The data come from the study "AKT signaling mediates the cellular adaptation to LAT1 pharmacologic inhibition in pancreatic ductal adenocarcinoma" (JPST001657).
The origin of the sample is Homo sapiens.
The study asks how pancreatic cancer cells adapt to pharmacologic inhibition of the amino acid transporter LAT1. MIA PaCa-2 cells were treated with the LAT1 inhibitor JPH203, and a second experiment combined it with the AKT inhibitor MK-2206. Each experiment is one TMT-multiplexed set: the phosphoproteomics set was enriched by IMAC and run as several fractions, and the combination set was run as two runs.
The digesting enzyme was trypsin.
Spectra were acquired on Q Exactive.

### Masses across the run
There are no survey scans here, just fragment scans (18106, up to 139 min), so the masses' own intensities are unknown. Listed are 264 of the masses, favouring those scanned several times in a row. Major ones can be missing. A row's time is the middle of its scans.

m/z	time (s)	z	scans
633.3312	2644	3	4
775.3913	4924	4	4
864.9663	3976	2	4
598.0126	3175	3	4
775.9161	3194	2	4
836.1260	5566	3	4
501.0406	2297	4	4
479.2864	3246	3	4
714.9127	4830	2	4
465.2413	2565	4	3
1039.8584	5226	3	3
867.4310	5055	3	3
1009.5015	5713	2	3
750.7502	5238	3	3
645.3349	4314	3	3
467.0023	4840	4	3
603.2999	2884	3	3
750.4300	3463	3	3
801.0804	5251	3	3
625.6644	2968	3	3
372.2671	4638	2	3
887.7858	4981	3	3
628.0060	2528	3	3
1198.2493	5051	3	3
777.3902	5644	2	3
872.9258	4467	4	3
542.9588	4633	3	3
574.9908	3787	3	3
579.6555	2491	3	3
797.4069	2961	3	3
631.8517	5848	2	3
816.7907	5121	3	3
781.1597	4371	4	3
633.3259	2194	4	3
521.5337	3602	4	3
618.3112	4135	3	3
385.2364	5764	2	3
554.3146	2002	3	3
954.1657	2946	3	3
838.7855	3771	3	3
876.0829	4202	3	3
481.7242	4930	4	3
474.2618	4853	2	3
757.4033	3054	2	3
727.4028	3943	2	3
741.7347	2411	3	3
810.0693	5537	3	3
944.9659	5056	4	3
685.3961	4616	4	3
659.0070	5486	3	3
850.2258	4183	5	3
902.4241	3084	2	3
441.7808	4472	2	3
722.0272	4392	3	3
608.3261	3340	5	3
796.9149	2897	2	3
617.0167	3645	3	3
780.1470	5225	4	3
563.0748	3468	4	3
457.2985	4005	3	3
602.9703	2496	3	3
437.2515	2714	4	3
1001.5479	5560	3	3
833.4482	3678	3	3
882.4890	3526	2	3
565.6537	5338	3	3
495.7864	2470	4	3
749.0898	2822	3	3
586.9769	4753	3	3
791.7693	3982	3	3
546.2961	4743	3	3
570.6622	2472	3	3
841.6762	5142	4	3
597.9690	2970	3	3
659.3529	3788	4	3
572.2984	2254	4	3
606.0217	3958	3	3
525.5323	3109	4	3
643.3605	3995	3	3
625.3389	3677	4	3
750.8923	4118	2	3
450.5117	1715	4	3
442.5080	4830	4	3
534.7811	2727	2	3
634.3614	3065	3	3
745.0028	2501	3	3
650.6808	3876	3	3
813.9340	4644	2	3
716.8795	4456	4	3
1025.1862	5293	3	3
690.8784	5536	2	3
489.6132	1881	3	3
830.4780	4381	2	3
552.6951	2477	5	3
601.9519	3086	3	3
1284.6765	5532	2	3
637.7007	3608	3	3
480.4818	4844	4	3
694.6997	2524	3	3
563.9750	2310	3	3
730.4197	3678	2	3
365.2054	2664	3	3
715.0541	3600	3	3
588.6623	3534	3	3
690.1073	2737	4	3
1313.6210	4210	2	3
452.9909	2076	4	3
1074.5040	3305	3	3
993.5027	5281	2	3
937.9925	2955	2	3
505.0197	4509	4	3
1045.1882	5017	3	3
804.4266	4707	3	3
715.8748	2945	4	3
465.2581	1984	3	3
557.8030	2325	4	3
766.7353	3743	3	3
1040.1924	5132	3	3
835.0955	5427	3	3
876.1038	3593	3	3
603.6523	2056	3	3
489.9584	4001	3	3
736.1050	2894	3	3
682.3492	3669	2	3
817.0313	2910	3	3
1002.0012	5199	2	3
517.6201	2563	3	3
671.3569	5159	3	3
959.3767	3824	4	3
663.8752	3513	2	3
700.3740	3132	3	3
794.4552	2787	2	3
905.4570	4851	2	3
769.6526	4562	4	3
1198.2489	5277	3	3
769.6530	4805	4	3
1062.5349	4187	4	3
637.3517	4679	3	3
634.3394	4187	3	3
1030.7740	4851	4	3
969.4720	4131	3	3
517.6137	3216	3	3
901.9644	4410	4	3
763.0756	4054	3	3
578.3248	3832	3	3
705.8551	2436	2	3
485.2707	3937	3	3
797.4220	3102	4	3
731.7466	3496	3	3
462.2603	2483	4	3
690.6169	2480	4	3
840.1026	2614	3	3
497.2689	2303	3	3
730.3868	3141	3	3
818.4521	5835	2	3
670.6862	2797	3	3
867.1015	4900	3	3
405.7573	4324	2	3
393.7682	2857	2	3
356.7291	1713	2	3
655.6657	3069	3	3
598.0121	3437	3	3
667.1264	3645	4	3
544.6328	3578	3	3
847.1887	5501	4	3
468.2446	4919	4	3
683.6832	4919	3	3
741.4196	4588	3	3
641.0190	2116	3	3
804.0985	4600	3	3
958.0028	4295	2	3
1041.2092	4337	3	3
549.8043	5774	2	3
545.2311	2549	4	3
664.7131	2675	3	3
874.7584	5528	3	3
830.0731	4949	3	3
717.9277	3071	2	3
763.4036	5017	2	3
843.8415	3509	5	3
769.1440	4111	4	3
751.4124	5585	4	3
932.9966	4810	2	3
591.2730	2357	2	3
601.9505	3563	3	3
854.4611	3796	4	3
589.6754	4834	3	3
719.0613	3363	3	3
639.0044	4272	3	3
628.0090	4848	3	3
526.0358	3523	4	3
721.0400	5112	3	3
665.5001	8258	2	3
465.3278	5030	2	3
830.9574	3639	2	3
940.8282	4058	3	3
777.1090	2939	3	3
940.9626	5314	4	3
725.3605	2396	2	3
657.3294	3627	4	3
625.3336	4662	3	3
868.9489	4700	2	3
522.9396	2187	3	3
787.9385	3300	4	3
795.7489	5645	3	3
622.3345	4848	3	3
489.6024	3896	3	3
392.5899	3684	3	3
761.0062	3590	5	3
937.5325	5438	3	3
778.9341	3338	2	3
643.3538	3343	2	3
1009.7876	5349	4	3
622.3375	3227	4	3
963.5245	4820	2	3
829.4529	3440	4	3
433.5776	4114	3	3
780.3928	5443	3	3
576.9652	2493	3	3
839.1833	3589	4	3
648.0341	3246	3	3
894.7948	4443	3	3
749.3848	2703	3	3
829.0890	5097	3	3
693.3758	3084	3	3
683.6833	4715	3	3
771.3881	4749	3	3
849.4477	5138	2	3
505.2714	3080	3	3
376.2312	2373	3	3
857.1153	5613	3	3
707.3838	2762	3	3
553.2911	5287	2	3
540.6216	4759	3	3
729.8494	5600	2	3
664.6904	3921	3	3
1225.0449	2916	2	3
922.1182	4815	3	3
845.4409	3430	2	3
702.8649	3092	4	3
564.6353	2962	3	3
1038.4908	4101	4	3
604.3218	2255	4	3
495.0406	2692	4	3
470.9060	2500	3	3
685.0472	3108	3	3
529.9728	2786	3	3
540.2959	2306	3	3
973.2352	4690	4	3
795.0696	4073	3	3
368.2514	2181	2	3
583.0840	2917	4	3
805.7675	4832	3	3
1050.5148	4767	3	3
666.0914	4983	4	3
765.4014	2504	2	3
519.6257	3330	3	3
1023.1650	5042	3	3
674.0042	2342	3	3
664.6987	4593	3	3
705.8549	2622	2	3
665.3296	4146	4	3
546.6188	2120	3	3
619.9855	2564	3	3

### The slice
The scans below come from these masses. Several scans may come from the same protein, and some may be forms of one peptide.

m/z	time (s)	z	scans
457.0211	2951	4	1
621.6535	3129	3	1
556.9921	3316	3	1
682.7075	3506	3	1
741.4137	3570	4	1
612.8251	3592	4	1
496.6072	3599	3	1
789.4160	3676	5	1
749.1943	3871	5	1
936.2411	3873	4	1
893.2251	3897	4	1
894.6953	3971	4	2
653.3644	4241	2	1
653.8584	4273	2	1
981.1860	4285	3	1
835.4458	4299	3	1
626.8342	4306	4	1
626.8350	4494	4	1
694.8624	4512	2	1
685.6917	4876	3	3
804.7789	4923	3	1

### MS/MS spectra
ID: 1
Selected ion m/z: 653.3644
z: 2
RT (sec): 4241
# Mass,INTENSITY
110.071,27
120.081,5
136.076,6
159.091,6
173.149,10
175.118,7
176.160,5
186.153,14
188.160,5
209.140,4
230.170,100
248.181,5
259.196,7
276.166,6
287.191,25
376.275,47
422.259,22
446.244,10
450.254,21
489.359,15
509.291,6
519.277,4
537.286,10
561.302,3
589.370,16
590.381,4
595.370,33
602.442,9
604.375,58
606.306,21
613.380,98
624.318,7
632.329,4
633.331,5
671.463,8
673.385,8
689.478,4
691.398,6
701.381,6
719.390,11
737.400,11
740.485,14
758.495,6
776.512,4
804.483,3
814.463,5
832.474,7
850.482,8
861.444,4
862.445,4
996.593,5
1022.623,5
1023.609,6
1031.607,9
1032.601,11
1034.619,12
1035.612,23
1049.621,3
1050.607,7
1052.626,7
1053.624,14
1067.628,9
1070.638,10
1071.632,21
Possible sequences:
  (+229.16)-GYSS(+79.97)LLK(+229.16), probable, 90%
  (+229.16)-GYS(+79.97)SLLK(+229.16), unlikely, 5%
From: Probable ATP-dependent RNA helicase DDX5 (DDX5, P17844)
Peak assignments, taking the likeliest candidate: [(230.170, "intact tag"), (604.375, "prec-H3PO4^2+"), (376.275, "y1"), (287.191, "b1"), (422.259, "a2"), (450.254, "b2"), (606.306, "b4-H3PO4"), (489.359, "y2"), (719.390, "b5-H3PO4"), (537.286, "b3"), (602.442, "y3"), (671.463, "y4-H3PO4"), (832.474, "b6-H3PO4"), (259.196, "a1"), (136.076, "imm Y"), (509.291, "a3"), (758.495, "y5-H3PO4"), (519.277, "b3-H2O")]

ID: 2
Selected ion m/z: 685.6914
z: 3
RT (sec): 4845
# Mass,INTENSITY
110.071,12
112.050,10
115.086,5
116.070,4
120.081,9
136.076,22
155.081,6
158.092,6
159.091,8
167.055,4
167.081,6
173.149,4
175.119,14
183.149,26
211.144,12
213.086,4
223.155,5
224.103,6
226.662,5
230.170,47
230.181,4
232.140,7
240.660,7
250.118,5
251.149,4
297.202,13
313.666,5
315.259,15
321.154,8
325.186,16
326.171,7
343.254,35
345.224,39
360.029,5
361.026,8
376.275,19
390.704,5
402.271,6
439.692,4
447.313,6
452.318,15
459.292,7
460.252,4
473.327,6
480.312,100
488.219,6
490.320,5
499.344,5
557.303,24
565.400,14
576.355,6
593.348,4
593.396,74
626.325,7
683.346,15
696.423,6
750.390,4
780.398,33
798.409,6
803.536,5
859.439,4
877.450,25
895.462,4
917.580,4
Possible sequences:
  (+229.16)-IHLPLNYPPGS(+79.97)PDLGR, confident, 99%
From: Protocadherin-1 (PCDH1, Q08174)
Peak assignments: [(480.312, "b2"), (593.396, "b3"), (230.170, "intact tag"), (345.224, "y3"), (343.254, "b1"), (780.398, "y8-H3PO4"), (183.149, "int(LP-CO)"), (877.450, "y9-H3PO4"), (557.303, "y5"), (136.076, "imm Y"), (325.186, "int(PLN)"), (683.346, "y7-H3PO4"), (315.259, "a1"), (452.318, "a2"), (175.119, "y1"), (565.400, "a3"), (297.202, "b3^2+"), (211.144, "int(LP)"), (110.071, "imm H"), (326.171, "int(PDL)"), (626.325, "y6-H3PO4"), (459.292, "b6^2+"), (232.140, "y2"), (240.660, "b2^2+"), (488.219, "y9^2+"), (798.409, "b12^2+"), (155.081, "int(PG)"), (402.271, "b5^2+"), (158.092, "y1-NH3"), (223.155, "int(HL-CO)"), (803.536, "b5"), (390.704, "y8-H3PO4^2+"), (313.666, "y6-H3PO4^2+"), (213.086, "int(PD)"), (439.692, "y8^2+"), (251.149, "int(HL)"), (917.580, "b6"), (460.252, "y4")]

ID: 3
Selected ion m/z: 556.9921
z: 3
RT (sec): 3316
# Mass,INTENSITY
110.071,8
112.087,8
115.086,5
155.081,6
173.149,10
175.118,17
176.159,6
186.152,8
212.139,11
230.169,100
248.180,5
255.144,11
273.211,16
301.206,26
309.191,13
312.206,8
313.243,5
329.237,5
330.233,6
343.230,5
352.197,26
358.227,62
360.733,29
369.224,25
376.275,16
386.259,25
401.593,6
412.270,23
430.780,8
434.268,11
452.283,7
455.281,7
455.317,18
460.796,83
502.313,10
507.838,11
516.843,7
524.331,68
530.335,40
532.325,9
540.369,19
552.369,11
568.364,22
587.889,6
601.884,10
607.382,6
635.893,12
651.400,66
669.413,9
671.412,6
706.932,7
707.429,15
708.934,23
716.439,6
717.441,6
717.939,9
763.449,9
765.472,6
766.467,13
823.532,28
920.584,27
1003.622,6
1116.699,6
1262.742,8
Possible sequences:
  (+229.16)-AGPLT(+79.97)PPK(+229.16)PPR, confident, 99%
From: Disks large homolog 5 (DLG5, Q8TDM6)
Peak assignments: [(230.169, "intact tag"), (460.796, "y6^2+"), (524.331, "prec-H3PO4^3+"), (651.400, "b5-H3PO4"), (358.227, "b2"), (823.532, "y5"), (920.584, "y6"), (301.206, "b1"), (352.197, "y3-NH3"), (369.224, "y3"), (412.270, "y5^2+"), (568.364, "b4"), (540.369, "a4"), (455.317, "int(PK(+229.16))"), (175.118, "y1"), (273.211, "a1"), (635.893, "y10-H3PO4^2+"), (552.369, "int(PPK(+229.16))"), (255.144, "y2-NH3"), (601.884, "b8-H3PO4^2+"), (502.313, "y7-H3PO4^2+"), (112.087, "imm R-NH3"), (455.281, "b3"), (452.283, "y6-NH3^2+"), (155.081, "int(GP)"), (1003.622, "y7-H3PO4"), (607.382, "y9-H3PO4^2+"), (330.233, "a2"), (1116.699, "y8-H3PO4")]

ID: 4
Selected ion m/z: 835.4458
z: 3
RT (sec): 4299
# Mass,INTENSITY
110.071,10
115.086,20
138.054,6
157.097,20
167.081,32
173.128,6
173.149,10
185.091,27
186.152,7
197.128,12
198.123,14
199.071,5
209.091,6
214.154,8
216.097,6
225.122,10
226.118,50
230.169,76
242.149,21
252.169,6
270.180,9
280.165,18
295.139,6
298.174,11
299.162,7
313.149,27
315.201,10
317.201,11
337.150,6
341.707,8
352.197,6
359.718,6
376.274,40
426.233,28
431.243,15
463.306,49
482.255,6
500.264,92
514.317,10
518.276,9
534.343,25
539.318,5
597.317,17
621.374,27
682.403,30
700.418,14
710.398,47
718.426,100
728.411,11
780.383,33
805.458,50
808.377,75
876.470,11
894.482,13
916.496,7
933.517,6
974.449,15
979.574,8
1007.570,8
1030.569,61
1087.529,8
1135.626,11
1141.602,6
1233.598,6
Possible sequences:
  (+229.16)-SNS(+79.97)PLPSIQLQPQSPSASK(+229.16), confident, 99%
From: Protocadherin-1 (PCDH1, Q08174)
Peak assignments: [(718.426, "y5"), (500.264, "b3-H3PO4"), (230.169, "intact tag"), (808.377, "b5"), (1030.569, "y8"), (226.118, "int(QP)"), (805.458, "y6"), (463.306, "y2"), (710.398, "b5-H3PO4"), (376.274, "y1"), (780.383, "a5"), (167.081, "int(PS-H2O)"), (426.233, "int(PSIQ)"), (185.091, "int(PS)"), (621.374, "y4"), (313.149, "int(PQS)"), (534.343, "y3"), (242.149, "int(IQ)"), (157.097, "int(PS-CO)"), (280.165, "int(LPS-H2O)"), (597.317, "b4-H3PO4"), (431.243, "b2"), (974.449, "b7-H2O"), (198.123, "int(QP-CO)"), (700.418, "y5-H2O"), (894.482, "b7-H3PO4"), (298.174, "int(LPS)"), (317.201, "b1"), (1135.626, "b9-H3PO4"), (214.154, "int(IQ-CO)"), (1087.529, "b8-H2O"), (1007.570, "b8-H3PO4"), (916.496, "y7-NH3"), (295.139, "int(PQS-H2O)"), (359.718, "y5^2+"), (1233.598, "b9"), (933.517, "y7"), (1141.602, "y9-NH3"), (216.097, "int(QS)"), (539.318, "int(PSIQL)")]

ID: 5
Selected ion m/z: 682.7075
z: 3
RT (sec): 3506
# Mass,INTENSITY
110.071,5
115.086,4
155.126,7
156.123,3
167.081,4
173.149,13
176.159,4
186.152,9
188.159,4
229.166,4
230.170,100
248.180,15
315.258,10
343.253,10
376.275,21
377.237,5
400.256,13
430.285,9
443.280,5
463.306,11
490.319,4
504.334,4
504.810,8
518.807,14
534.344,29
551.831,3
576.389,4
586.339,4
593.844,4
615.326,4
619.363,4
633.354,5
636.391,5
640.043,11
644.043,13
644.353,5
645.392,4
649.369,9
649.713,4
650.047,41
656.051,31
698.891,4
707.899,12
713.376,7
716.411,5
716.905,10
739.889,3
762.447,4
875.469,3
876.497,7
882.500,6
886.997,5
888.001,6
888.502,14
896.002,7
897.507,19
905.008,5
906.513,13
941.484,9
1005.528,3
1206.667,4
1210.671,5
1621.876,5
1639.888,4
Possible sequences:
  (+229.16)-LSSS(+79.97)K(+229.16)ENLDASK(+229.16), probable, 85%
  (+229.16)-LSS(+79.97)SK(+229.16)ENLDASK(+229.16), unlikely, 10%
From: Ubiquitin carboxyl-terminal hydrolase 32 (USP32, Q8NFA0)
Peak assignments, taking the likeliest candidate: [(230.170, "intact tag"), (650.047, "prec-H3PO4^3+"), (534.344, "y3"), (376.275, "y1"), (707.899, "b9-H3PO4^2+"), (463.306, "y2"), (315.258, "a1"), (343.253, "b1"), (649.369, "y4"), (430.285, "b2"), (876.497, "y6"), (716.411, "y9-H3PO4^2+"), (586.339, "b4-H3PO4"), (593.844, "b7-H3PO4^2+"), (762.447, "y5")]

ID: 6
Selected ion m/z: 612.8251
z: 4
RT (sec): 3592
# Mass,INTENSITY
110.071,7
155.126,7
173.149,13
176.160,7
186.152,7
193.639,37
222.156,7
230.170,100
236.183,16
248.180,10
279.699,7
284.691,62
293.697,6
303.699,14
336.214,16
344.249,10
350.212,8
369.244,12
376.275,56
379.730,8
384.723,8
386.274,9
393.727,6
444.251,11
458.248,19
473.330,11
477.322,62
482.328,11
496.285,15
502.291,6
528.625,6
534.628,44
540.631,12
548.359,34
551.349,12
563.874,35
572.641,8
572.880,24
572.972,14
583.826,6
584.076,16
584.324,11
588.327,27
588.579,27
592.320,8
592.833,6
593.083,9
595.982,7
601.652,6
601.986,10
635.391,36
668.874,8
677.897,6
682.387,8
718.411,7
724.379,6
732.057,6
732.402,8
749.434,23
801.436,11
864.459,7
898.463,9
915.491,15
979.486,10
Possible sequences:
  (+229.16)-RLS(+79.97)MSEVK(+229.16)DDNSATK(+229.16), confident, 98%
From: Disks large homolog 5 (DLG5, Q8TDM6)
Peak assignments: [(230.170, "intact tag"), (477.322, "y2"), (284.691, "b3-H3PO4^2+"), (376.275, "y1"), (193.639, "b1^2+"), (635.391, "y4"), (548.359, "y3"), (588.327, "prec-H3PO4^4+"), (588.579, "prec-H3PO4^4+ isotope"), (749.434, "y5"), (458.248, "b6-H3PO4^2+"), (915.491, "b6-H3PO4"), (801.436, "b10-H3PO4^2+"), (482.328, "b2-NH3"), (979.486, "y7"), (386.274, "b1"), (732.402, "y5-NH3"), (350.212, "b4-H3PO4^2+"), (668.874, "y8^2+"), (864.459, "y6"), (718.411, "y9^2+"), (393.727, "b5-H3PO4^2+")]

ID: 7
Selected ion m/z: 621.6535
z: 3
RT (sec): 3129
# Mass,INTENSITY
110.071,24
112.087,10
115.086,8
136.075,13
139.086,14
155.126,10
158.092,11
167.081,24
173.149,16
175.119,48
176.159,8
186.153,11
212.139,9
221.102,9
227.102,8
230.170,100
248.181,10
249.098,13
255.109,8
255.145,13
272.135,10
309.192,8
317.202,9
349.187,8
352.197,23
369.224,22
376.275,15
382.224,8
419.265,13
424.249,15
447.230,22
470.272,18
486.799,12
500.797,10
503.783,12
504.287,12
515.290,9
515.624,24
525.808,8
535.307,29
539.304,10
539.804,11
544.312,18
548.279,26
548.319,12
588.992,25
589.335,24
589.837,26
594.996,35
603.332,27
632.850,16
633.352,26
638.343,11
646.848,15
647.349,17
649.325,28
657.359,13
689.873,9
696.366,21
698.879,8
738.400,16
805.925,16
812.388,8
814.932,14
Possible sequences:
  (+229.16)-SYK(+229.16)YS(+79.97)PETPPR, confident, 99%
From: RANBP2-like and GRIP domain-containing protein 5/6 (RGPD5, Q99666) (or a close relative)
Peak assignments: [(230.170, "intact tag"), (175.119, "y1"), (535.307, "b5-H3PO4^2+"), (588.992, "prec-H3PO4^3+"), (352.197, "y3-NH3"), (369.224, "y3"), (696.366, "y6"), (470.272, "y4"), (419.265, "b3^2+"), (255.145, "y2-NH3"), (136.075, "imm Y"), (158.092, "y1-NH3"), (112.087, "imm R-NH3"), (500.797, "b4^2+"), (317.202, "b1"), (698.879, "b8-H3PO4^2+")]

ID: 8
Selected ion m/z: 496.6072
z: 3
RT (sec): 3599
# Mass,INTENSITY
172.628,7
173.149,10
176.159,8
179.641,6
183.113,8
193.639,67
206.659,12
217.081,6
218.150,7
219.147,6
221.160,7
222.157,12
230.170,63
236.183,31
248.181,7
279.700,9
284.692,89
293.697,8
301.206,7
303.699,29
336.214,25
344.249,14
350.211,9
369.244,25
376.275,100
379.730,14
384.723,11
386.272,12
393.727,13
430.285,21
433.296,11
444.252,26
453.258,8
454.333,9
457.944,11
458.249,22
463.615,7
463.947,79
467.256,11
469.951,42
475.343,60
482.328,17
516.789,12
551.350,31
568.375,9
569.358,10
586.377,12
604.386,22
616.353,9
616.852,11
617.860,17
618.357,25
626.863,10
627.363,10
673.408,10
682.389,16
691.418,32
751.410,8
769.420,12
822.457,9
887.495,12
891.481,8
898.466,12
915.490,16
Compared with scan 6, this peptide measures about 960.47 Da lighter. Shared peaks include scan 6's b1, b1^2+ and y1.
Possible sequences:
  (+229.16)-RLS(+79.97)MSEVK(+229.16), confident, 99%
From: Disks large homolog 5 (DLG5, Q8TDM6)
Peak assignments: [(376.275, "y1"), (284.692, "b3-H3PO4^2+"), (463.947, "prec-H3PO4^3+"), (193.639, "b1^2+"), (230.170, "intact tag"), (475.343, "y2"), (691.418, "y4"), (458.249, "b6-H3PO4^2+"), (604.386, "y3"), (482.328, "b2-NH3"), (915.490, "b6-H3PO4"), (393.727, "b5-H3PO4^2+"), (586.377, "y3-H2O"), (386.272, "b1"), (673.408, "y4-H2O"), (822.457, "y5"), (350.211, "b4-H3PO4^2+"), (568.375, "b3-H3PO4"), (891.481, "y6-H3PO4"), (217.081, "int(SE)")]

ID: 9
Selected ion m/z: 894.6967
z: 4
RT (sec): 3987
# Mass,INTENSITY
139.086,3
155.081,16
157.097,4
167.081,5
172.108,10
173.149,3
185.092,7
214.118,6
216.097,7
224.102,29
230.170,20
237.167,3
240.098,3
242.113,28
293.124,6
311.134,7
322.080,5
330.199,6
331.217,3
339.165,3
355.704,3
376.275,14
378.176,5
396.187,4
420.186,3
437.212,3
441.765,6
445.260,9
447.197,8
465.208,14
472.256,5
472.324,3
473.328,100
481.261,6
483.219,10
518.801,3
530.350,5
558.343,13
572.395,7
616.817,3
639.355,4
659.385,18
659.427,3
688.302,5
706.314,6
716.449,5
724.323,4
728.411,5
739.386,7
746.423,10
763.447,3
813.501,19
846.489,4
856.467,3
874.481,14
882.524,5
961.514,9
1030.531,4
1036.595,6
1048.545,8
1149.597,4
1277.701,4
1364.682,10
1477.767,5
Possible sequences:
  (+229.16)-TNLTSQSSTTNLPGSPGSPGSPGSPGS(+79.97)PGSVPK(+229.16), confident, 99%
From: Serine/threonine-protein phosphatase 4 regulatory subunit 3A (PPP4R3A, Q6IN85)
Peak assignments: [(473.328, "y2"), (224.102, "int(PGS-H2O)"), (242.113, "int(PGS)"), (230.170, "intact tag"), (813.501, "y6"), (659.385, "b4"), (155.081, "int(PG)"), (874.481, "b6"), (376.275, "y1"), (558.343, "b3"), (1364.682, "b11"), (746.423, "b5"), (483.219, "int(PGSPGS)"), (961.514, "b7"), (445.260, "b2"), (1048.545, "b8"), (185.092, "int(SP)"), (572.395, "y3"), (216.097, "int(SQ)"), (441.765, "y7-H3PO4^2+"), (1036.595, "y9-H3PO4"), (716.449, "y5"), (530.350, "a3"), (882.524, "y7-H3PO4"), (167.081, "int(SP-H2O)"), (1477.767, "b12"), (728.411, "b5-H2O"), (322.080, "int(PGS(+79.97))"), (396.187, "int(PGSPG)"), (639.355, "y12-H3PO4^2+"), (1030.531, "b8-H2O"), (1149.597, "b9"), (157.097, "int(SP-CO)"), (846.489, "a6"), (1277.701, "y12-H3PO4"), (659.427, "y4"), (237.167, "y2^2+"), (856.467, "b6-H2O"), (331.217, "b1"), (518.801, "y9-H3PO4^2+"), (339.165, "int(PGSP)")]

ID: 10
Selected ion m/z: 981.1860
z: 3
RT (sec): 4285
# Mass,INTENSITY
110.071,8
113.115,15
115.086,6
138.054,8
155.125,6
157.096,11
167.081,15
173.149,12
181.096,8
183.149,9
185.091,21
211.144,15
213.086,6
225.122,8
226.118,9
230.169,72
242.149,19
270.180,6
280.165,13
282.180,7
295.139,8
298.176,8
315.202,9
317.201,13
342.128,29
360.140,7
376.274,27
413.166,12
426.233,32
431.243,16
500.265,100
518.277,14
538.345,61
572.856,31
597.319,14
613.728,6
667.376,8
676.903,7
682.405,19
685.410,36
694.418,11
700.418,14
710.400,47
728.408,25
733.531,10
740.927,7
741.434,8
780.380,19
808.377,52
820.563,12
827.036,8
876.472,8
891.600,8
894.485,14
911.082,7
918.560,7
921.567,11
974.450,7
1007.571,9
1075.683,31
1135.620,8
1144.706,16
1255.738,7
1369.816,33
Relative to scan 4, the neutral mass is about 437.22 Da heavier. Recurring here: that scan's b1, b2, b5 and y1.
Possible sequences:
  (+229.16)-SNS(+79.97)PLPSIQLQPQS(+79.97)PSASK(+229.16)K(+229.16), probable, 95%
From: Protocadherin-1 (PCDH1, Q08174)
Peak assignments: [(500.265, "b3-H3PO4"), (230.169, "intact tag"), (538.345, "y6^2+"), (808.377, "b5"), (710.400, "b5-H3PO4"), (685.410, "y9-H3PO4^2+"), (1369.816, "y9-H3PO4"), (426.233, "int(PSIQ)"), (572.856, "y7-H3PO4^2+"), (1075.683, "y6"), (376.274, "y1"), (185.091, "int(PS)"), (242.149, "int(IQ)"), (780.380, "a5"), (431.243, "b2"), (1144.706, "y7-H3PO4"), (167.081, "int(PS-H2O)"), (211.144, "int(PL)"), (700.418, "int(PSASK(+229.16))"), (597.319, "b4-H3PO4"), (894.485, "b7-H3PO4"), (317.201, "b1"), (280.165, "int(LPS-H2O)"), (820.563, "y3"), (157.096, "int(PS-CO)"), (733.531, "y2"), (183.149, "int(PL-CO)"), (1007.571, "b8-H3PO4"), (226.118, "int(QP)"), (1135.620, "b9-H3PO4"), (298.176, "int(LPS)"), (891.600, "y4"), (667.376, "int(PSIQLQ)"), (974.450, "b7-H2O")]

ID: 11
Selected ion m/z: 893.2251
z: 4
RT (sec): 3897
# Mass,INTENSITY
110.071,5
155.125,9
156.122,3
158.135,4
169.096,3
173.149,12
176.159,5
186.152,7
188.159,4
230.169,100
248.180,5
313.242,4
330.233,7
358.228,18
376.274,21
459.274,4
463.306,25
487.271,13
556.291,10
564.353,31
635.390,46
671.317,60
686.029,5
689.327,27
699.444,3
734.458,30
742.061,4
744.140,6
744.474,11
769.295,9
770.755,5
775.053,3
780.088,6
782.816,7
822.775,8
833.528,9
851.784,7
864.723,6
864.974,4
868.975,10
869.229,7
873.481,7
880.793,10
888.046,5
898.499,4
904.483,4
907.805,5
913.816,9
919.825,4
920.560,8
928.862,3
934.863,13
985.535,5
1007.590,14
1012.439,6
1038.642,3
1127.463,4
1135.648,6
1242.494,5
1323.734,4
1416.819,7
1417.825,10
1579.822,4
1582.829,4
Possible sequences:
  (+229.16)-QES(+79.97)DPEDDDVK(+229.16)K(+229.16)PALQSSVVATSK(+229.16), confident, 99%
From: Pinin (PNN, Q9H307)
Peak assignments: [(230.169, "intact tag"), (671.317, "b4-H3PO4"), (635.390, "y4"), (564.353, "y3"), (734.458, "y5"), (463.306, "y2"), (376.274, "y1"), (358.228, "b1"), (1007.590, "y8"), (487.271, "b2"), (744.474, "y15^3+ isotope"), (556.291, "b3-H3PO4"), (1417.825, "y12 isotope"), (769.295, "b4"), (833.528, "y6"), (920.560, "y7"), (330.233, "a1"), (1416.819, "y12"), (1135.648, "y9"), (1012.439, "b7-H3PO4"), (744.140, "y15^3+"), (1242.494, "b9-H3PO4"), (459.274, "a2"), (1127.463, "b8-H3PO4"), (169.096, "int(PA)")]

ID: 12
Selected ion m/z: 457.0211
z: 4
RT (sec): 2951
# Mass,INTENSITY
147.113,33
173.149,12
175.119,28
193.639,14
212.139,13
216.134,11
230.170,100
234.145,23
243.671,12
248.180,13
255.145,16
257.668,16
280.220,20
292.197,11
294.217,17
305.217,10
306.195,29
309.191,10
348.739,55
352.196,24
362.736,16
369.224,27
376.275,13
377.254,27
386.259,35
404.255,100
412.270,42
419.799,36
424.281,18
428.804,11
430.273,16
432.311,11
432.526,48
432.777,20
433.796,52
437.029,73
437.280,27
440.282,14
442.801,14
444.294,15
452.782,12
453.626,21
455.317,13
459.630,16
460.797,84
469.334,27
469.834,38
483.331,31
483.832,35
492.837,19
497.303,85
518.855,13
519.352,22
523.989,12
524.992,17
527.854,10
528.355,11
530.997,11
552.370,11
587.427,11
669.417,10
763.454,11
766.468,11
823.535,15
Compared with scan 3, the neutral mass is about 156.10 Da heavier. The peaks in common include that scan's y1, y3, y5, y5^2+ and y6^2+.
Possible sequences:
  (+229.16)-RAGPLT(+79.97)PPK(+229.16)PPR, confident, 99%
From: Disks large homolog 5 (DLG5, Q8TDM6)
Peak assignments: [(230.170, "intact tag"), (404.255, "b6-H3PO4^2+"), (497.303, "b3-NH3"), (460.797, "y6^2+"), (432.526, "prec-H3PO4^4+"), (412.270, "y5^2+"), (306.195, "b4^2+"), (175.119, "y1"), (369.224, "y3"), (352.196, "y3-NH3"), (432.777, "prec-H3PO4^4+ isotope"), (362.736, "b5^2+"), (257.668, "b3^2+"), (255.145, "y2-NH3"), (823.535, "y5"), (193.639, "b1^2+"), (440.282, "b2-NH3"), (452.782, "b7-H3PO4^2+"), (552.370, "int(PPK(+229.16))")]

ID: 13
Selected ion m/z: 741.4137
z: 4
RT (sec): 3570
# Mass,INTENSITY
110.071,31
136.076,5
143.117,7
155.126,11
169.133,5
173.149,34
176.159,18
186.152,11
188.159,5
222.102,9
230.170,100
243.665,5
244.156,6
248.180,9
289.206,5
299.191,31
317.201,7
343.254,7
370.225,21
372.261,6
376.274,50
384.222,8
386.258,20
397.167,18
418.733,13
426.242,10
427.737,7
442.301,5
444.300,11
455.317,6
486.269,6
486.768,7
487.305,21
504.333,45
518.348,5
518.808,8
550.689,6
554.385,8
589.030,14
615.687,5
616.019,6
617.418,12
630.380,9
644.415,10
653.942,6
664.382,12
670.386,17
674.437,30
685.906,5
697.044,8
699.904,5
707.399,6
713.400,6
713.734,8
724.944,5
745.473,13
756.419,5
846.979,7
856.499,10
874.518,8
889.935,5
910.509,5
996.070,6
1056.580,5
Possible sequences:
  (+229.16)-S(+79.97)PK(+229.16)PVK(+229.16)PVEDEDEAGLQK(+229.16), confident, 99%
From: Protocadherin-1 (PCDH1, Q08174)
Peak assignments: [(230.170, "intact tag"), (376.274, "y1"), (504.333, "y2"), (674.437, "y4"), (487.305, "y2-NH3"), (397.167, "b1"), (745.473, "y5"), (617.418, "y3"), (856.499, "y6-H2O"), (426.242, "b3^2+"), (874.518, "y6"), (554.385, "int(K(+229.16)PV)"), (697.044, "b12^3+"), (486.768, "y7-H2O^2+ isotope"), (996.070, "b12-H3PO4^2+"), (486.269, "y7-H2O^2+"), (616.019, "b10^3+ isotope"), (653.942, "b6-H3PO4^2+"), (244.156, "y2-NH3^2+"), (1056.580, "y15^2+"), (615.687, "b10^3+")]

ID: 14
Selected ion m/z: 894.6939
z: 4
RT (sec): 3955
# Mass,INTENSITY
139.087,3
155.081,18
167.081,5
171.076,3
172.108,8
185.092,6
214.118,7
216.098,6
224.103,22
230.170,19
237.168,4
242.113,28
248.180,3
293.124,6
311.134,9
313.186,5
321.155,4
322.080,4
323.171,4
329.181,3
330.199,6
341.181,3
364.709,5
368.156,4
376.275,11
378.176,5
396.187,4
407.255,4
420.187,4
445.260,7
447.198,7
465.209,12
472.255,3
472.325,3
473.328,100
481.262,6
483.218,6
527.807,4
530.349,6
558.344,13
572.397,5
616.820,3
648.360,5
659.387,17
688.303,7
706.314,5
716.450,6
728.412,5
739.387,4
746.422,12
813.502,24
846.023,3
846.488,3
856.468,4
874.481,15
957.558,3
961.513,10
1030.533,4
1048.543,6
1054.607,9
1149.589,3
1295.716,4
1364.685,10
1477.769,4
Possible sequences:
  (+229.16)-TNLTSQSSTTNLPGSPGS(+79.97)PGSPGSPGSPGSVPK(+229.16), unlikely, 35%
  (+229.16)-TNLTSQSSTTNLPGS(+79.97)PGSPGSPGSPGSPGSVPK(+229.16), unlikely, 35%
  (+229.16)-TNLTSQSSTTNLPGSPGSPGS(+79.97)PGSPGSPGSVPK(+229.16), unlikely, 25%
From: Serine/threonine-protein phosphatase 4 regulatory subunit 3A (PPP4R3A, Q6IN85)
Peak assignments, taking the likeliest candidate: [(473.328, "y2"), (242.113, "int(PGS)"), (813.502, "y6"), (224.103, "int(PGS-H2O)"), (230.170, "intact tag"), (155.081, "int(PG)"), (659.387, "b4"), (874.481, "b6"), (558.344, "b3"), (746.422, "b5"), (376.275, "y1"), (961.513, "b7"), (1364.685, "b11"), (1054.607, "y9"), (445.260, "b2"), (216.098, "int(SQ)"), (185.092, "int(SP)"), (716.450, "y5"), (530.349, "a3"), (1048.543, "b8"), (483.218, "int(PGSPGS)"), (572.397, "y3"), (728.412, "b5-H2O"), (167.081, "int(SP-H2O)"), (648.360, "y12^2+"), (407.255, "y6^2+"), (322.080, "int(PGS(+79.97))"), (527.807, "y9^2+"), (237.168, "y2^2+"), (1030.533, "b8-H2O"), (1295.716, "y12"), (396.187, "int(PGSPG)"), (856.468, "b6-H2O"), (1477.769, "b12"), (341.181, "int(PGSV)"), (1149.589, "b9"), (957.558, "y8"), (846.488, "a6"), (329.181, "int(NLT)")]

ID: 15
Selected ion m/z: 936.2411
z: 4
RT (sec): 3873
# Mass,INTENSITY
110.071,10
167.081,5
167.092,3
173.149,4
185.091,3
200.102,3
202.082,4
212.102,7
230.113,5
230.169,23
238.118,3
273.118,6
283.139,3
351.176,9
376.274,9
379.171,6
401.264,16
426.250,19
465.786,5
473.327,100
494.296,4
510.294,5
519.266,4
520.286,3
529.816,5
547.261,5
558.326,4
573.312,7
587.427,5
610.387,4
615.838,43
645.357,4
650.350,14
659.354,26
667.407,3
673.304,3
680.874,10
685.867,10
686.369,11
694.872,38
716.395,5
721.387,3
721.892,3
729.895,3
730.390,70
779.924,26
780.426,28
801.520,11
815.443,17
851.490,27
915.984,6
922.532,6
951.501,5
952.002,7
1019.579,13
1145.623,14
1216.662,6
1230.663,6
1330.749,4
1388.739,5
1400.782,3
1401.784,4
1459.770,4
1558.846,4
Possible sequences:
  (+229.16)-K(+229.16)VDEGAGDSAAVASGGAQTLALAGS(+79.97)PAPSGHPK(+229.16), confident, 99%
From: Opioid growth factor receptor (OGFR, Q9NZT2)
Peak assignments: [(473.327, "y2"), (730.390, "b11^2+"), (615.838, "b8^2+"), (694.872, "b10^2+"), (780.426, "b12^2+ isotope"), (851.490, "y6"), (779.924, "b12^2+"), (659.354, "b9^2+"), (230.169, "intact tag"), (426.250, "y6^2+"), (815.443, "b13^2+"), (401.264, "b3^2+"), (650.350, "b9-H2O^2+"), (1145.623, "y10-H3PO4"), (1019.579, "y8"), (686.369, "b10-H2O^2+ isotope"), (801.520, "b3"), (685.867, "b10-H2O^2+"), (110.071, "imm H"), (376.274, "y1"), (573.312, "y10-H3PO4^2+"), (212.102, "int(QT-H2O)"), (952.002, "b17^2+ isotope"), (915.984, "b16^2+"), (922.532, "y7"), (1216.662, "y11-H3PO4"), (273.118, "int(ASGG)"), (379.171, "int(PSGH)"), (1230.663, "b8"), (951.501, "b17^2+"), (529.816, "b6^2+"), (587.427, "b1"), (510.294, "y8^2+"), (167.081, "int(PS-H2O)"), (230.113, "int(QT)"), (465.786, "b4^2+"), (1388.739, "b10"), (547.261, "int(PAPSGH)"), (1459.770, "b11"), (202.082, "int(SGG)"), (610.387, "y3"), (558.326, "b7^2+"), (1558.846, "b12"), (1401.784, "y13-H3PO4 isotope"), (494.296, "b5^2+"), (721.892, "b11-H2O^2+ isotope"), (667.407, "y4"), (185.091, "int(PS)"), (721.387, "b11-H2O^2+"), (1400.782, "y13-H3PO4"), (200.102, "int(AQ)")]

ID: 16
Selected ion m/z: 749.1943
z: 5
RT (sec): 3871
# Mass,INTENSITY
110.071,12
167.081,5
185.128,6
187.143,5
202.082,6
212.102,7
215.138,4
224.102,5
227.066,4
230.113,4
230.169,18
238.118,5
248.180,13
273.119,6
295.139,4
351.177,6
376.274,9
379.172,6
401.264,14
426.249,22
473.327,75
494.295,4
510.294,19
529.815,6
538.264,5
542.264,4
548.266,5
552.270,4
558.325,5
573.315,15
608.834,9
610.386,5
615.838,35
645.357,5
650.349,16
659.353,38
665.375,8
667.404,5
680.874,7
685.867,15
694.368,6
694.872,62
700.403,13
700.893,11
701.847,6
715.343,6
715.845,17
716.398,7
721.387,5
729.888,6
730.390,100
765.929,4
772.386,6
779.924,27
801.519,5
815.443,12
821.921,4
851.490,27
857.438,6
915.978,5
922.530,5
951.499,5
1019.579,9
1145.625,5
Same neutral mass as scan 15, in a different charge state and at about the same time. Recurring here: that scan's y2, y3, y4, y6, y6^2+, y7, y8 and y8^2+.
Possible sequences:
  (+229.16)-K(+229.16)VDEGAGDSAAVASGGAQTLALAGS(+79.97)PAPSGHPK(+229.16), confident, 99%
From: Opioid growth factor receptor (OGFR, Q9NZT2)
Peak assignments: [(730.390, "b11^2+"), (473.327, "y2"), (694.872, "b10^2+"), (659.353, "b9^2+"), (615.838, "b8^2+"), (779.924, "b12^2+"), (851.490, "y6"), (426.249, "y6^2+"), (510.294, "y8^2+"), (230.169, "intact tag"), (650.349, "b9-H2O^2+"), (685.867, "b10-H2O^2+"), (573.315, "y10-H3PO4^2+"), (401.264, "b3^2+"), (110.071, "imm H"), (815.443, "b13^2+"), (700.893, "y13-H3PO4^2+"), (376.274, "y1"), (1019.579, "y8"), (608.834, "y11-H3PO4^2+"), (665.375, "y12-H3PO4^2+"), (212.102, "int(QT-H2O)"), (529.815, "b6^2+"), (379.172, "int(PSGH)"), (273.119, "int(ASGG)"), (202.082, "int(SGG)"), (185.128, "int(LA)"), (187.143, "int(TL-CO)"), (667.404, "y4"), (915.978, "b16^2+"), (610.386, "y3"), (721.387, "b11-H2O^2+"), (1145.625, "y10-H3PO4"), (922.530, "y7"), (558.325, "b7^2+"), (951.499, "b17^2+"), (801.519, "b3"), (230.113, "int(QT)"), (215.138, "int(TL)"), (494.295, "b5^2+")]

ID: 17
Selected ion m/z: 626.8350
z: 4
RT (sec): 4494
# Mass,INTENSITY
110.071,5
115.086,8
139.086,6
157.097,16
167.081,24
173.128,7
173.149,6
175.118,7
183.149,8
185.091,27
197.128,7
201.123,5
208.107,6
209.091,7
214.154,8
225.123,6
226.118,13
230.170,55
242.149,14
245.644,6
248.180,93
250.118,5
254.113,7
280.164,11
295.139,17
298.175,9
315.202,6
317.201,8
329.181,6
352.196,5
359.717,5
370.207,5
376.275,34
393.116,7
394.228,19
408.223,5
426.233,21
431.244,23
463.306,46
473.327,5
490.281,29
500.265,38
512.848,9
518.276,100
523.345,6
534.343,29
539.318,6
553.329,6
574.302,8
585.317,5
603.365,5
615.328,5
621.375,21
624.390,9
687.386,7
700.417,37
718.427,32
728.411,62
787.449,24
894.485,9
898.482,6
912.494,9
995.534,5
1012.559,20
The same neutral mass as scan 4, at another charge, but 3 min later. A modification may sit on another residue here, which would move the fragments between the two sites. Recurring here: scan 4's b1, b2, y1, y2, y3, y4, y5 and y5^2+.
Possible sequences:
  (+229.16)-SNSPLPSIQLQPQS(+79.97)PSASK(+229.16), confident, 99%
From: Protocadherin-1 (PCDH1, Q08174)
Peak assignments: [(518.276, "b3"), (728.411, "b5"), (230.170, "intact tag"), (463.306, "y2"), (500.265, "b3-H2O"), (700.417, "y5-H2O"), (376.275, "y1"), (718.427, "y5"), (534.343, "y3"), (490.281, "a3"), (185.091, "int(SP)"), (167.081, "int(SP-H2O)"), (787.449, "y6-H3PO4"), (431.244, "b2"), (621.375, "y4"), (426.233, "int(PSIQ)"), (1012.559, "y8-H3PO4"), (394.228, "y6-H3PO4^2+"), (157.097, "int(SP-CO)"), (242.149, "int(IQ)"), (226.118, "int(QP)"), (280.164, "int(SPL-H2O)"), (912.494, "b7"), (894.485, "b7-H2O"), (298.175, "int(SPL)"), (317.201, "b1"), (214.154, "int(IQ-CO)"), (393.116, "int(PQS(+79.97))"), (173.128, "int(SI-CO)"), (539.318, "int(PSIQL)"), (329.181, "int(SIQ)"), (201.123, "int(SI)"), (370.207, "int(QLQ)"), (603.365, "y4-H2O"), (359.717, "y5^2+"), (615.328, "b4")]

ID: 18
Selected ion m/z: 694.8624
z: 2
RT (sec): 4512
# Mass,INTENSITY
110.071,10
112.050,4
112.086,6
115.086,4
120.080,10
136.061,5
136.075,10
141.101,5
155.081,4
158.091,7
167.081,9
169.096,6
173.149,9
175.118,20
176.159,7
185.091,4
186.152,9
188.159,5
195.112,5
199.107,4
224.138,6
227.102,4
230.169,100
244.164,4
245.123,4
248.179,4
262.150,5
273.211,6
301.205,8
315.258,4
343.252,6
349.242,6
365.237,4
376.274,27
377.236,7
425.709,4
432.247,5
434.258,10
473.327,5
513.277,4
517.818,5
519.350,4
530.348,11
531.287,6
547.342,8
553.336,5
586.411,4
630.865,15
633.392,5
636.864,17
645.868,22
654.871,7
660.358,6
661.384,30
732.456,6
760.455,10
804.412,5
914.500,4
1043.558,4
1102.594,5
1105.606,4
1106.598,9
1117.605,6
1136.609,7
Possible sequences:
  (+229.16)-FGLNVS(+79.97)SISR, possible, 55%
  (+229.16)-FGLNVSS(+79.97)ISR, possible, 40%
From: SAP domain-containing ribonucleoprotein (SARNP, P82979)
Peak assignments, taking the likeliest candidate: [(230.169, "intact tag"), (661.384, "b4"), (645.868, "prec-H3PO4^2+"), (175.118, "y1"), (434.258, "b2"), (120.080, "imm F"), (760.455, "b5"), (547.342, "b3"), (377.236, "b1"), (158.091, "y1-NH3"), (531.287, "y5-H3PO4"), (349.242, "a1"), (112.086, "imm R-NH3"), (732.456, "a5"), (262.150, "y2"), (633.392, "a4"), (245.123, "y2-NH3"), (914.500, "y9-H3PO4"), (519.350, "a3")]

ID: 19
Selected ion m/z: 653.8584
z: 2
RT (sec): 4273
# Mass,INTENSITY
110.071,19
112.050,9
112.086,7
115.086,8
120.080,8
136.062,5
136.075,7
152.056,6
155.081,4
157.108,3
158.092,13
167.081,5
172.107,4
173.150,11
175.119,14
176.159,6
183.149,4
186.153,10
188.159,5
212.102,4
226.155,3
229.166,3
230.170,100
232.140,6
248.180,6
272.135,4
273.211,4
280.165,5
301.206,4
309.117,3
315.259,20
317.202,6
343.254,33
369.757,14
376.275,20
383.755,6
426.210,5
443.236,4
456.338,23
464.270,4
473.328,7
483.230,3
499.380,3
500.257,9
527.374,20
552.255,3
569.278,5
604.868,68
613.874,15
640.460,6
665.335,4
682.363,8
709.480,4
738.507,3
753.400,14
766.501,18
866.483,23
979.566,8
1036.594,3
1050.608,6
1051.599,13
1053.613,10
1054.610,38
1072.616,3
Possible sequences:
  (+229.16)-LLALS(+79.97)GPGGGR, confident, 99%
From: Pinin (PNN, Q9H307)
Peak assignments: [(230.170, "intact tag"), (604.868, "prec-H3PO4^2+"), (343.254, "b1"), (866.483, "y10-H3PO4"), (456.338, "b2"), (527.374, "b3"), (315.259, "a1"), (766.501, "b6-H3PO4"), (175.119, "y1"), (753.400, "y9-H3PO4"), (158.092, "y1-NH3"), (500.257, "y6"), (682.363, "y8-H3PO4"), (112.086, "imm R-NH3"), (232.140, "y2"), (640.460, "b4"), (569.278, "y7-H3PO4"), (426.210, "y5-NH3"), (443.236, "y5"), (709.480, "b5-H3PO4"), (212.102, "int(GPG)"), (272.135, "y3-NH3"), (155.081, "int(GP)"), (483.230, "y6-NH3"), (499.380, "a3"), (157.108, "y1-H2O")]

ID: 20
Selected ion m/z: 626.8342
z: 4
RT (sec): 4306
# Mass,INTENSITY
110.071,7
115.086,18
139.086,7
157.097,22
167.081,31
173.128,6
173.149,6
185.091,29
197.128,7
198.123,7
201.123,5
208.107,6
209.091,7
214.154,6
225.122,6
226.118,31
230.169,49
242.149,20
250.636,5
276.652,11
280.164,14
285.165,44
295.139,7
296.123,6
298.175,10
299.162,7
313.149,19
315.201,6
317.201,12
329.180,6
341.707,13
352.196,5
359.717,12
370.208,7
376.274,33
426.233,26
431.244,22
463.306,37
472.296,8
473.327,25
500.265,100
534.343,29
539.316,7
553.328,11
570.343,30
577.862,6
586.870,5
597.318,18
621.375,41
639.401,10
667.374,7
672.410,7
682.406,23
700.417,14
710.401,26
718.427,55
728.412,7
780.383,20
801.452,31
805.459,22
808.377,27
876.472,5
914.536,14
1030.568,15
Same precursor as scan 17, but 3 min earlier. A modification may sit on another residue here, which would move the fragments between the two sites. The peaks in common include that scan's b1, b2, y1, y2, y3, y4, y5 and y5^2+.
Possible sequences:
  (+229.16)-SNS(+79.97)PLPSIQLQPQSPSASK(+229.16), confident, 99%
From: Protocadherin-1 (PCDH1, Q08174)
Peak assignments: [(500.265, "b3-H3PO4"), (718.427, "y5"), (230.169, "intact tag"), (621.375, "y4"), (463.306, "y2"), (376.274, "y1"), (226.118, "int(QP)"), (167.081, "int(PS-H2O)"), (185.091, "int(PS)"), (534.343, "y3"), (808.377, "b5"), (426.233, "int(PSIQ)"), (710.401, "b5-H3PO4"), (805.459, "y6"), (431.244, "b2"), (157.097, "int(PS-CO)"), (242.149, "int(IQ)"), (780.383, "a5"), (313.149, "int(PQS)"), (597.318, "b4-H3PO4"), (1030.568, "y8"), (280.164, "int(LPS-H2O)"), (700.417, "y5-H2O"), (317.201, "b1"), (359.717, "y5^2+"), (298.175, "int(LPS)"), (198.123, "int(QP-CO)"), (539.316, "int(PSIQL)"), (370.208, "int(QLQ)"), (667.374, "int(PSIQLQ)"), (295.139, "int(PQS-H2O)"), (329.180, "int(SIQ)"), (173.128, "int(SI-CO)"), (214.154, "int(IQ-CO)"), (201.123, "int(SI)")]

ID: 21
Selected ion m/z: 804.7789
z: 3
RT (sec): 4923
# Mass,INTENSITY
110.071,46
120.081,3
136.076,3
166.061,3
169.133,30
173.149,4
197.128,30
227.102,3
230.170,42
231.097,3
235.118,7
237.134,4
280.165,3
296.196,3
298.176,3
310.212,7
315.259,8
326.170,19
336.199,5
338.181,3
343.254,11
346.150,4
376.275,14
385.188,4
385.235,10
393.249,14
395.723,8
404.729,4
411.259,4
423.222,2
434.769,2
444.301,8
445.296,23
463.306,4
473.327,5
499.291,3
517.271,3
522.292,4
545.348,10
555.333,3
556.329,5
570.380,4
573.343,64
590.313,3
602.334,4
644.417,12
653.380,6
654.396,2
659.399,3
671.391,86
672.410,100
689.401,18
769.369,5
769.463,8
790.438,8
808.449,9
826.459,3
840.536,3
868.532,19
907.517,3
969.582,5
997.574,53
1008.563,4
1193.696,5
Possible sequences:
  (+229.16)-LTEVPVEPVLTVHPES(+79.97)K(+229.16), confident, 99%
From: Pinin (PNN, Q9H307)
Peak assignments: [(672.410, "b4"), (671.391, "y4-H3PO4"), (573.343, "b3"), (997.574, "b7"), (110.071, "imm H"), (230.170, "intact tag"), (197.128, "int(VP)"), (169.133, "int(VP-CO)"), (445.296, "y2-H3PO4"), (868.532, "b6"), (326.170, "int(EVP)"), (376.275, "y1"), (644.417, "a4"), (343.254, "b1"), (545.348, "a3"), (808.449, "y5-H3PO4"), (769.463, "b5"), (444.301, "b2"), (315.259, "a1"), (235.118, "int(HP)"), (310.212, "int(PVL)"), (1193.696, "b9"), (969.582, "a7"), (336.199, "y4-H3PO4^2+"), (769.369, "y4"), (1008.563, "y7-H3PO4"), (385.188, "y4^2+"), (411.259, "int(PVLT)"), (404.729, "y5-H3PO4^2+"), (522.292, "int(PVEPV)"), (237.134, "int(VH)"), (338.181, "int(TVH)"), (840.536, "a6"), (231.097, "int(TE)"), (227.102, "int(EP)"), (296.196, "int(VPV)"), (555.333, "b3-H2O"), (907.517, "y6-H3PO4"), (654.396, "b4-H2O"), (423.222, "int(PVEP)")]

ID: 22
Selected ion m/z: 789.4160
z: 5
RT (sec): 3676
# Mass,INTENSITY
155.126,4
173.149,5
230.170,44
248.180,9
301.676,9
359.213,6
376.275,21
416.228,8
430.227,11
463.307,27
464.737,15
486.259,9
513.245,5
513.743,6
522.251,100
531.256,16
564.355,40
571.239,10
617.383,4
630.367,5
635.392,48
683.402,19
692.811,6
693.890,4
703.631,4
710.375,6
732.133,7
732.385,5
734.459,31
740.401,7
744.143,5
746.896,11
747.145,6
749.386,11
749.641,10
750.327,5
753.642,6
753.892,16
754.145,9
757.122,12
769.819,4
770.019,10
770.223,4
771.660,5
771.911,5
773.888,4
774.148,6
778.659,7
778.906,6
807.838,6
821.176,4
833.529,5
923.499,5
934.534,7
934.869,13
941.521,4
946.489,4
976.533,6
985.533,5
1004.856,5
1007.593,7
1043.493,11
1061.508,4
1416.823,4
Possible sequences:
  (+229.16)-ESRQES(+79.97)DPEDDDVK(+229.16)K(+229.16)PALQSSVVATSK(+229.16) via the M+1 peak, confident, 98%
From: Pinin (PNN, Q9H307)
Peak assignments: [(522.251, "b7-H3PO4^2+"), (635.392, "y4"), (230.170, "intact tag"), (564.355, "y3"), (734.459, "y5"), (463.307, "y2"), (376.275, "y1"), (464.737, "b6-H3PO4^2+"), (934.869, "y20^3+ isotope"), (430.227, "b5^2+"), (1043.493, "b7-H3PO4"), (571.239, "b7^2+"), (301.676, "b3^2+"), (934.534, "y20^3+"), (1007.593, "y8"), (359.213, "b1"), (807.838, "b12-H3PO4^2+"), (692.811, "b10-H3PO4^2+"), (744.143, "y15^3+"), (833.529, "y6"), (750.327, "b11-H3PO4^2+"), (617.383, "y4-H2O"), (1416.823, "y12")]

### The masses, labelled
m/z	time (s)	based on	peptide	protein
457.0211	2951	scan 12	(+229.16)-RAGPLT(+79.97)PPK(+229.16)PPR	DLG5
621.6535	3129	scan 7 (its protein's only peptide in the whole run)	(+229.16)-SYK(+229.16)YS(+79.97)PETPPR	RGPD5 (or a close relative) (rests on one peptide)
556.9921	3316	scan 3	(+229.16)-AGPLT(+79.97)PPK(+229.16)PPR	DLG5
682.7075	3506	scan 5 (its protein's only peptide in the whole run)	(+229.16)-LSSS(+79.97)K(+229.16)ENLDASK(+229.16) (site uncertain)	USP32 (rests on one peptide)
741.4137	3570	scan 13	(+229.16)-S(+79.97)PK(+229.16)PVK(+229.16)PVEDEDEAGLQK(+229.16)	PCDH1
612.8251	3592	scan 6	(+229.16)-RLS(+79.97)MSEVK(+229.16)DDNSATK(+229.16)	DLG5
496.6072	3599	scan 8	(+229.16)-RLS(+79.97)MSEVK(+229.16)	DLG5
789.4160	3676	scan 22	(+229.16)-ESRQES(+79.97)DPEDDDVK(+229.16)K(+229.16)PALQSSVVATSK(+229.16) via the M+1 peak	PNN
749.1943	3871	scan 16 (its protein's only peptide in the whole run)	(+229.16)-K(+229.16)VDEGAGDSAAVASGGAQTLALAGS(+79.97)PAPSGHPK(+229.16)	OGFR (rests on one peptide)
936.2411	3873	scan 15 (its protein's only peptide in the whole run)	(+229.16)-K(+229.16)VDEGAGDSAAVASGGAQTLALAGS(+79.97)PAPSGHPK(+229.16)	OGFR (rests on one peptide)
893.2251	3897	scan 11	(+229.16)-QES(+79.97)DPEDDDVK(+229.16)K(+229.16)PALQSSVVATSK(+229.16)	PNN
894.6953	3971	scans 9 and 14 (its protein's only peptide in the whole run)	(+229.16)-TNLTSQSSTTNLPGSPGSPGSPGSPGS(+79.97)PGSVPK(+229.16)	PPP4R3A (rests on one peptide)
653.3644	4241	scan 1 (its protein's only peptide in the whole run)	(+229.16)-GYSS(+79.97)LLK(+229.16) (site uncertain)	DDX5 (rests on one peptide)
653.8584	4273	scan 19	(+229.16)-LLALS(+79.97)GPGGGR	PNN
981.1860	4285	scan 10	(+229.16)-SNS(+79.97)PLPSIQLQPQS(+79.97)PSASK(+229.16)K(+229.16)	PCDH1
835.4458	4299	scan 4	(+229.16)-SNS(+79.97)PLPSIQLQPQSPSASK(+229.16)	PCDH1
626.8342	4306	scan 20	(+229.16)-SNS(+79.97)PLPSIQLQPQSPSASK(+229.16)	PCDH1
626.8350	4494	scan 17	(+229.16)-SNSPLPSIQLQPQS(+79.97)PSASK(+229.16)	PCDH1
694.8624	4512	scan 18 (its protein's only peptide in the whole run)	(+229.16)-FGLNVS(+79.97)SISR (site uncertain)	SARNP (rests on one peptide)
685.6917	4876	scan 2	(+229.16)-IHLPLNYPPGS(+79.97)PDLGR	PCDH1
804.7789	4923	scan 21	(+229.16)-LTEVPVEPVLTVHPES(+79.97)K(+229.16)	PNN

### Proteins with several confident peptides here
- Scans 2, 4, 10, 13, 17 and 20: 4 peptides of Protocadherin-1 (PCDH1, Q08174). These scans cover residues 918-935, 952-967 and 971-990 of its 1060 residues.
- Scans 3, 6, 8 and 12: 4 peptides of Disks large homolog 5 (DLG5, Q8TDM6). These scans cover residues 1006-1017 and 1664-1678 of its 1919 residues.
- Scans 11, 19, 21 and 22: 4 peptides of Pinin (PNN, Q9H307). These scans cover residues 44-54, 95-121 and 537-553 of its 717 residues.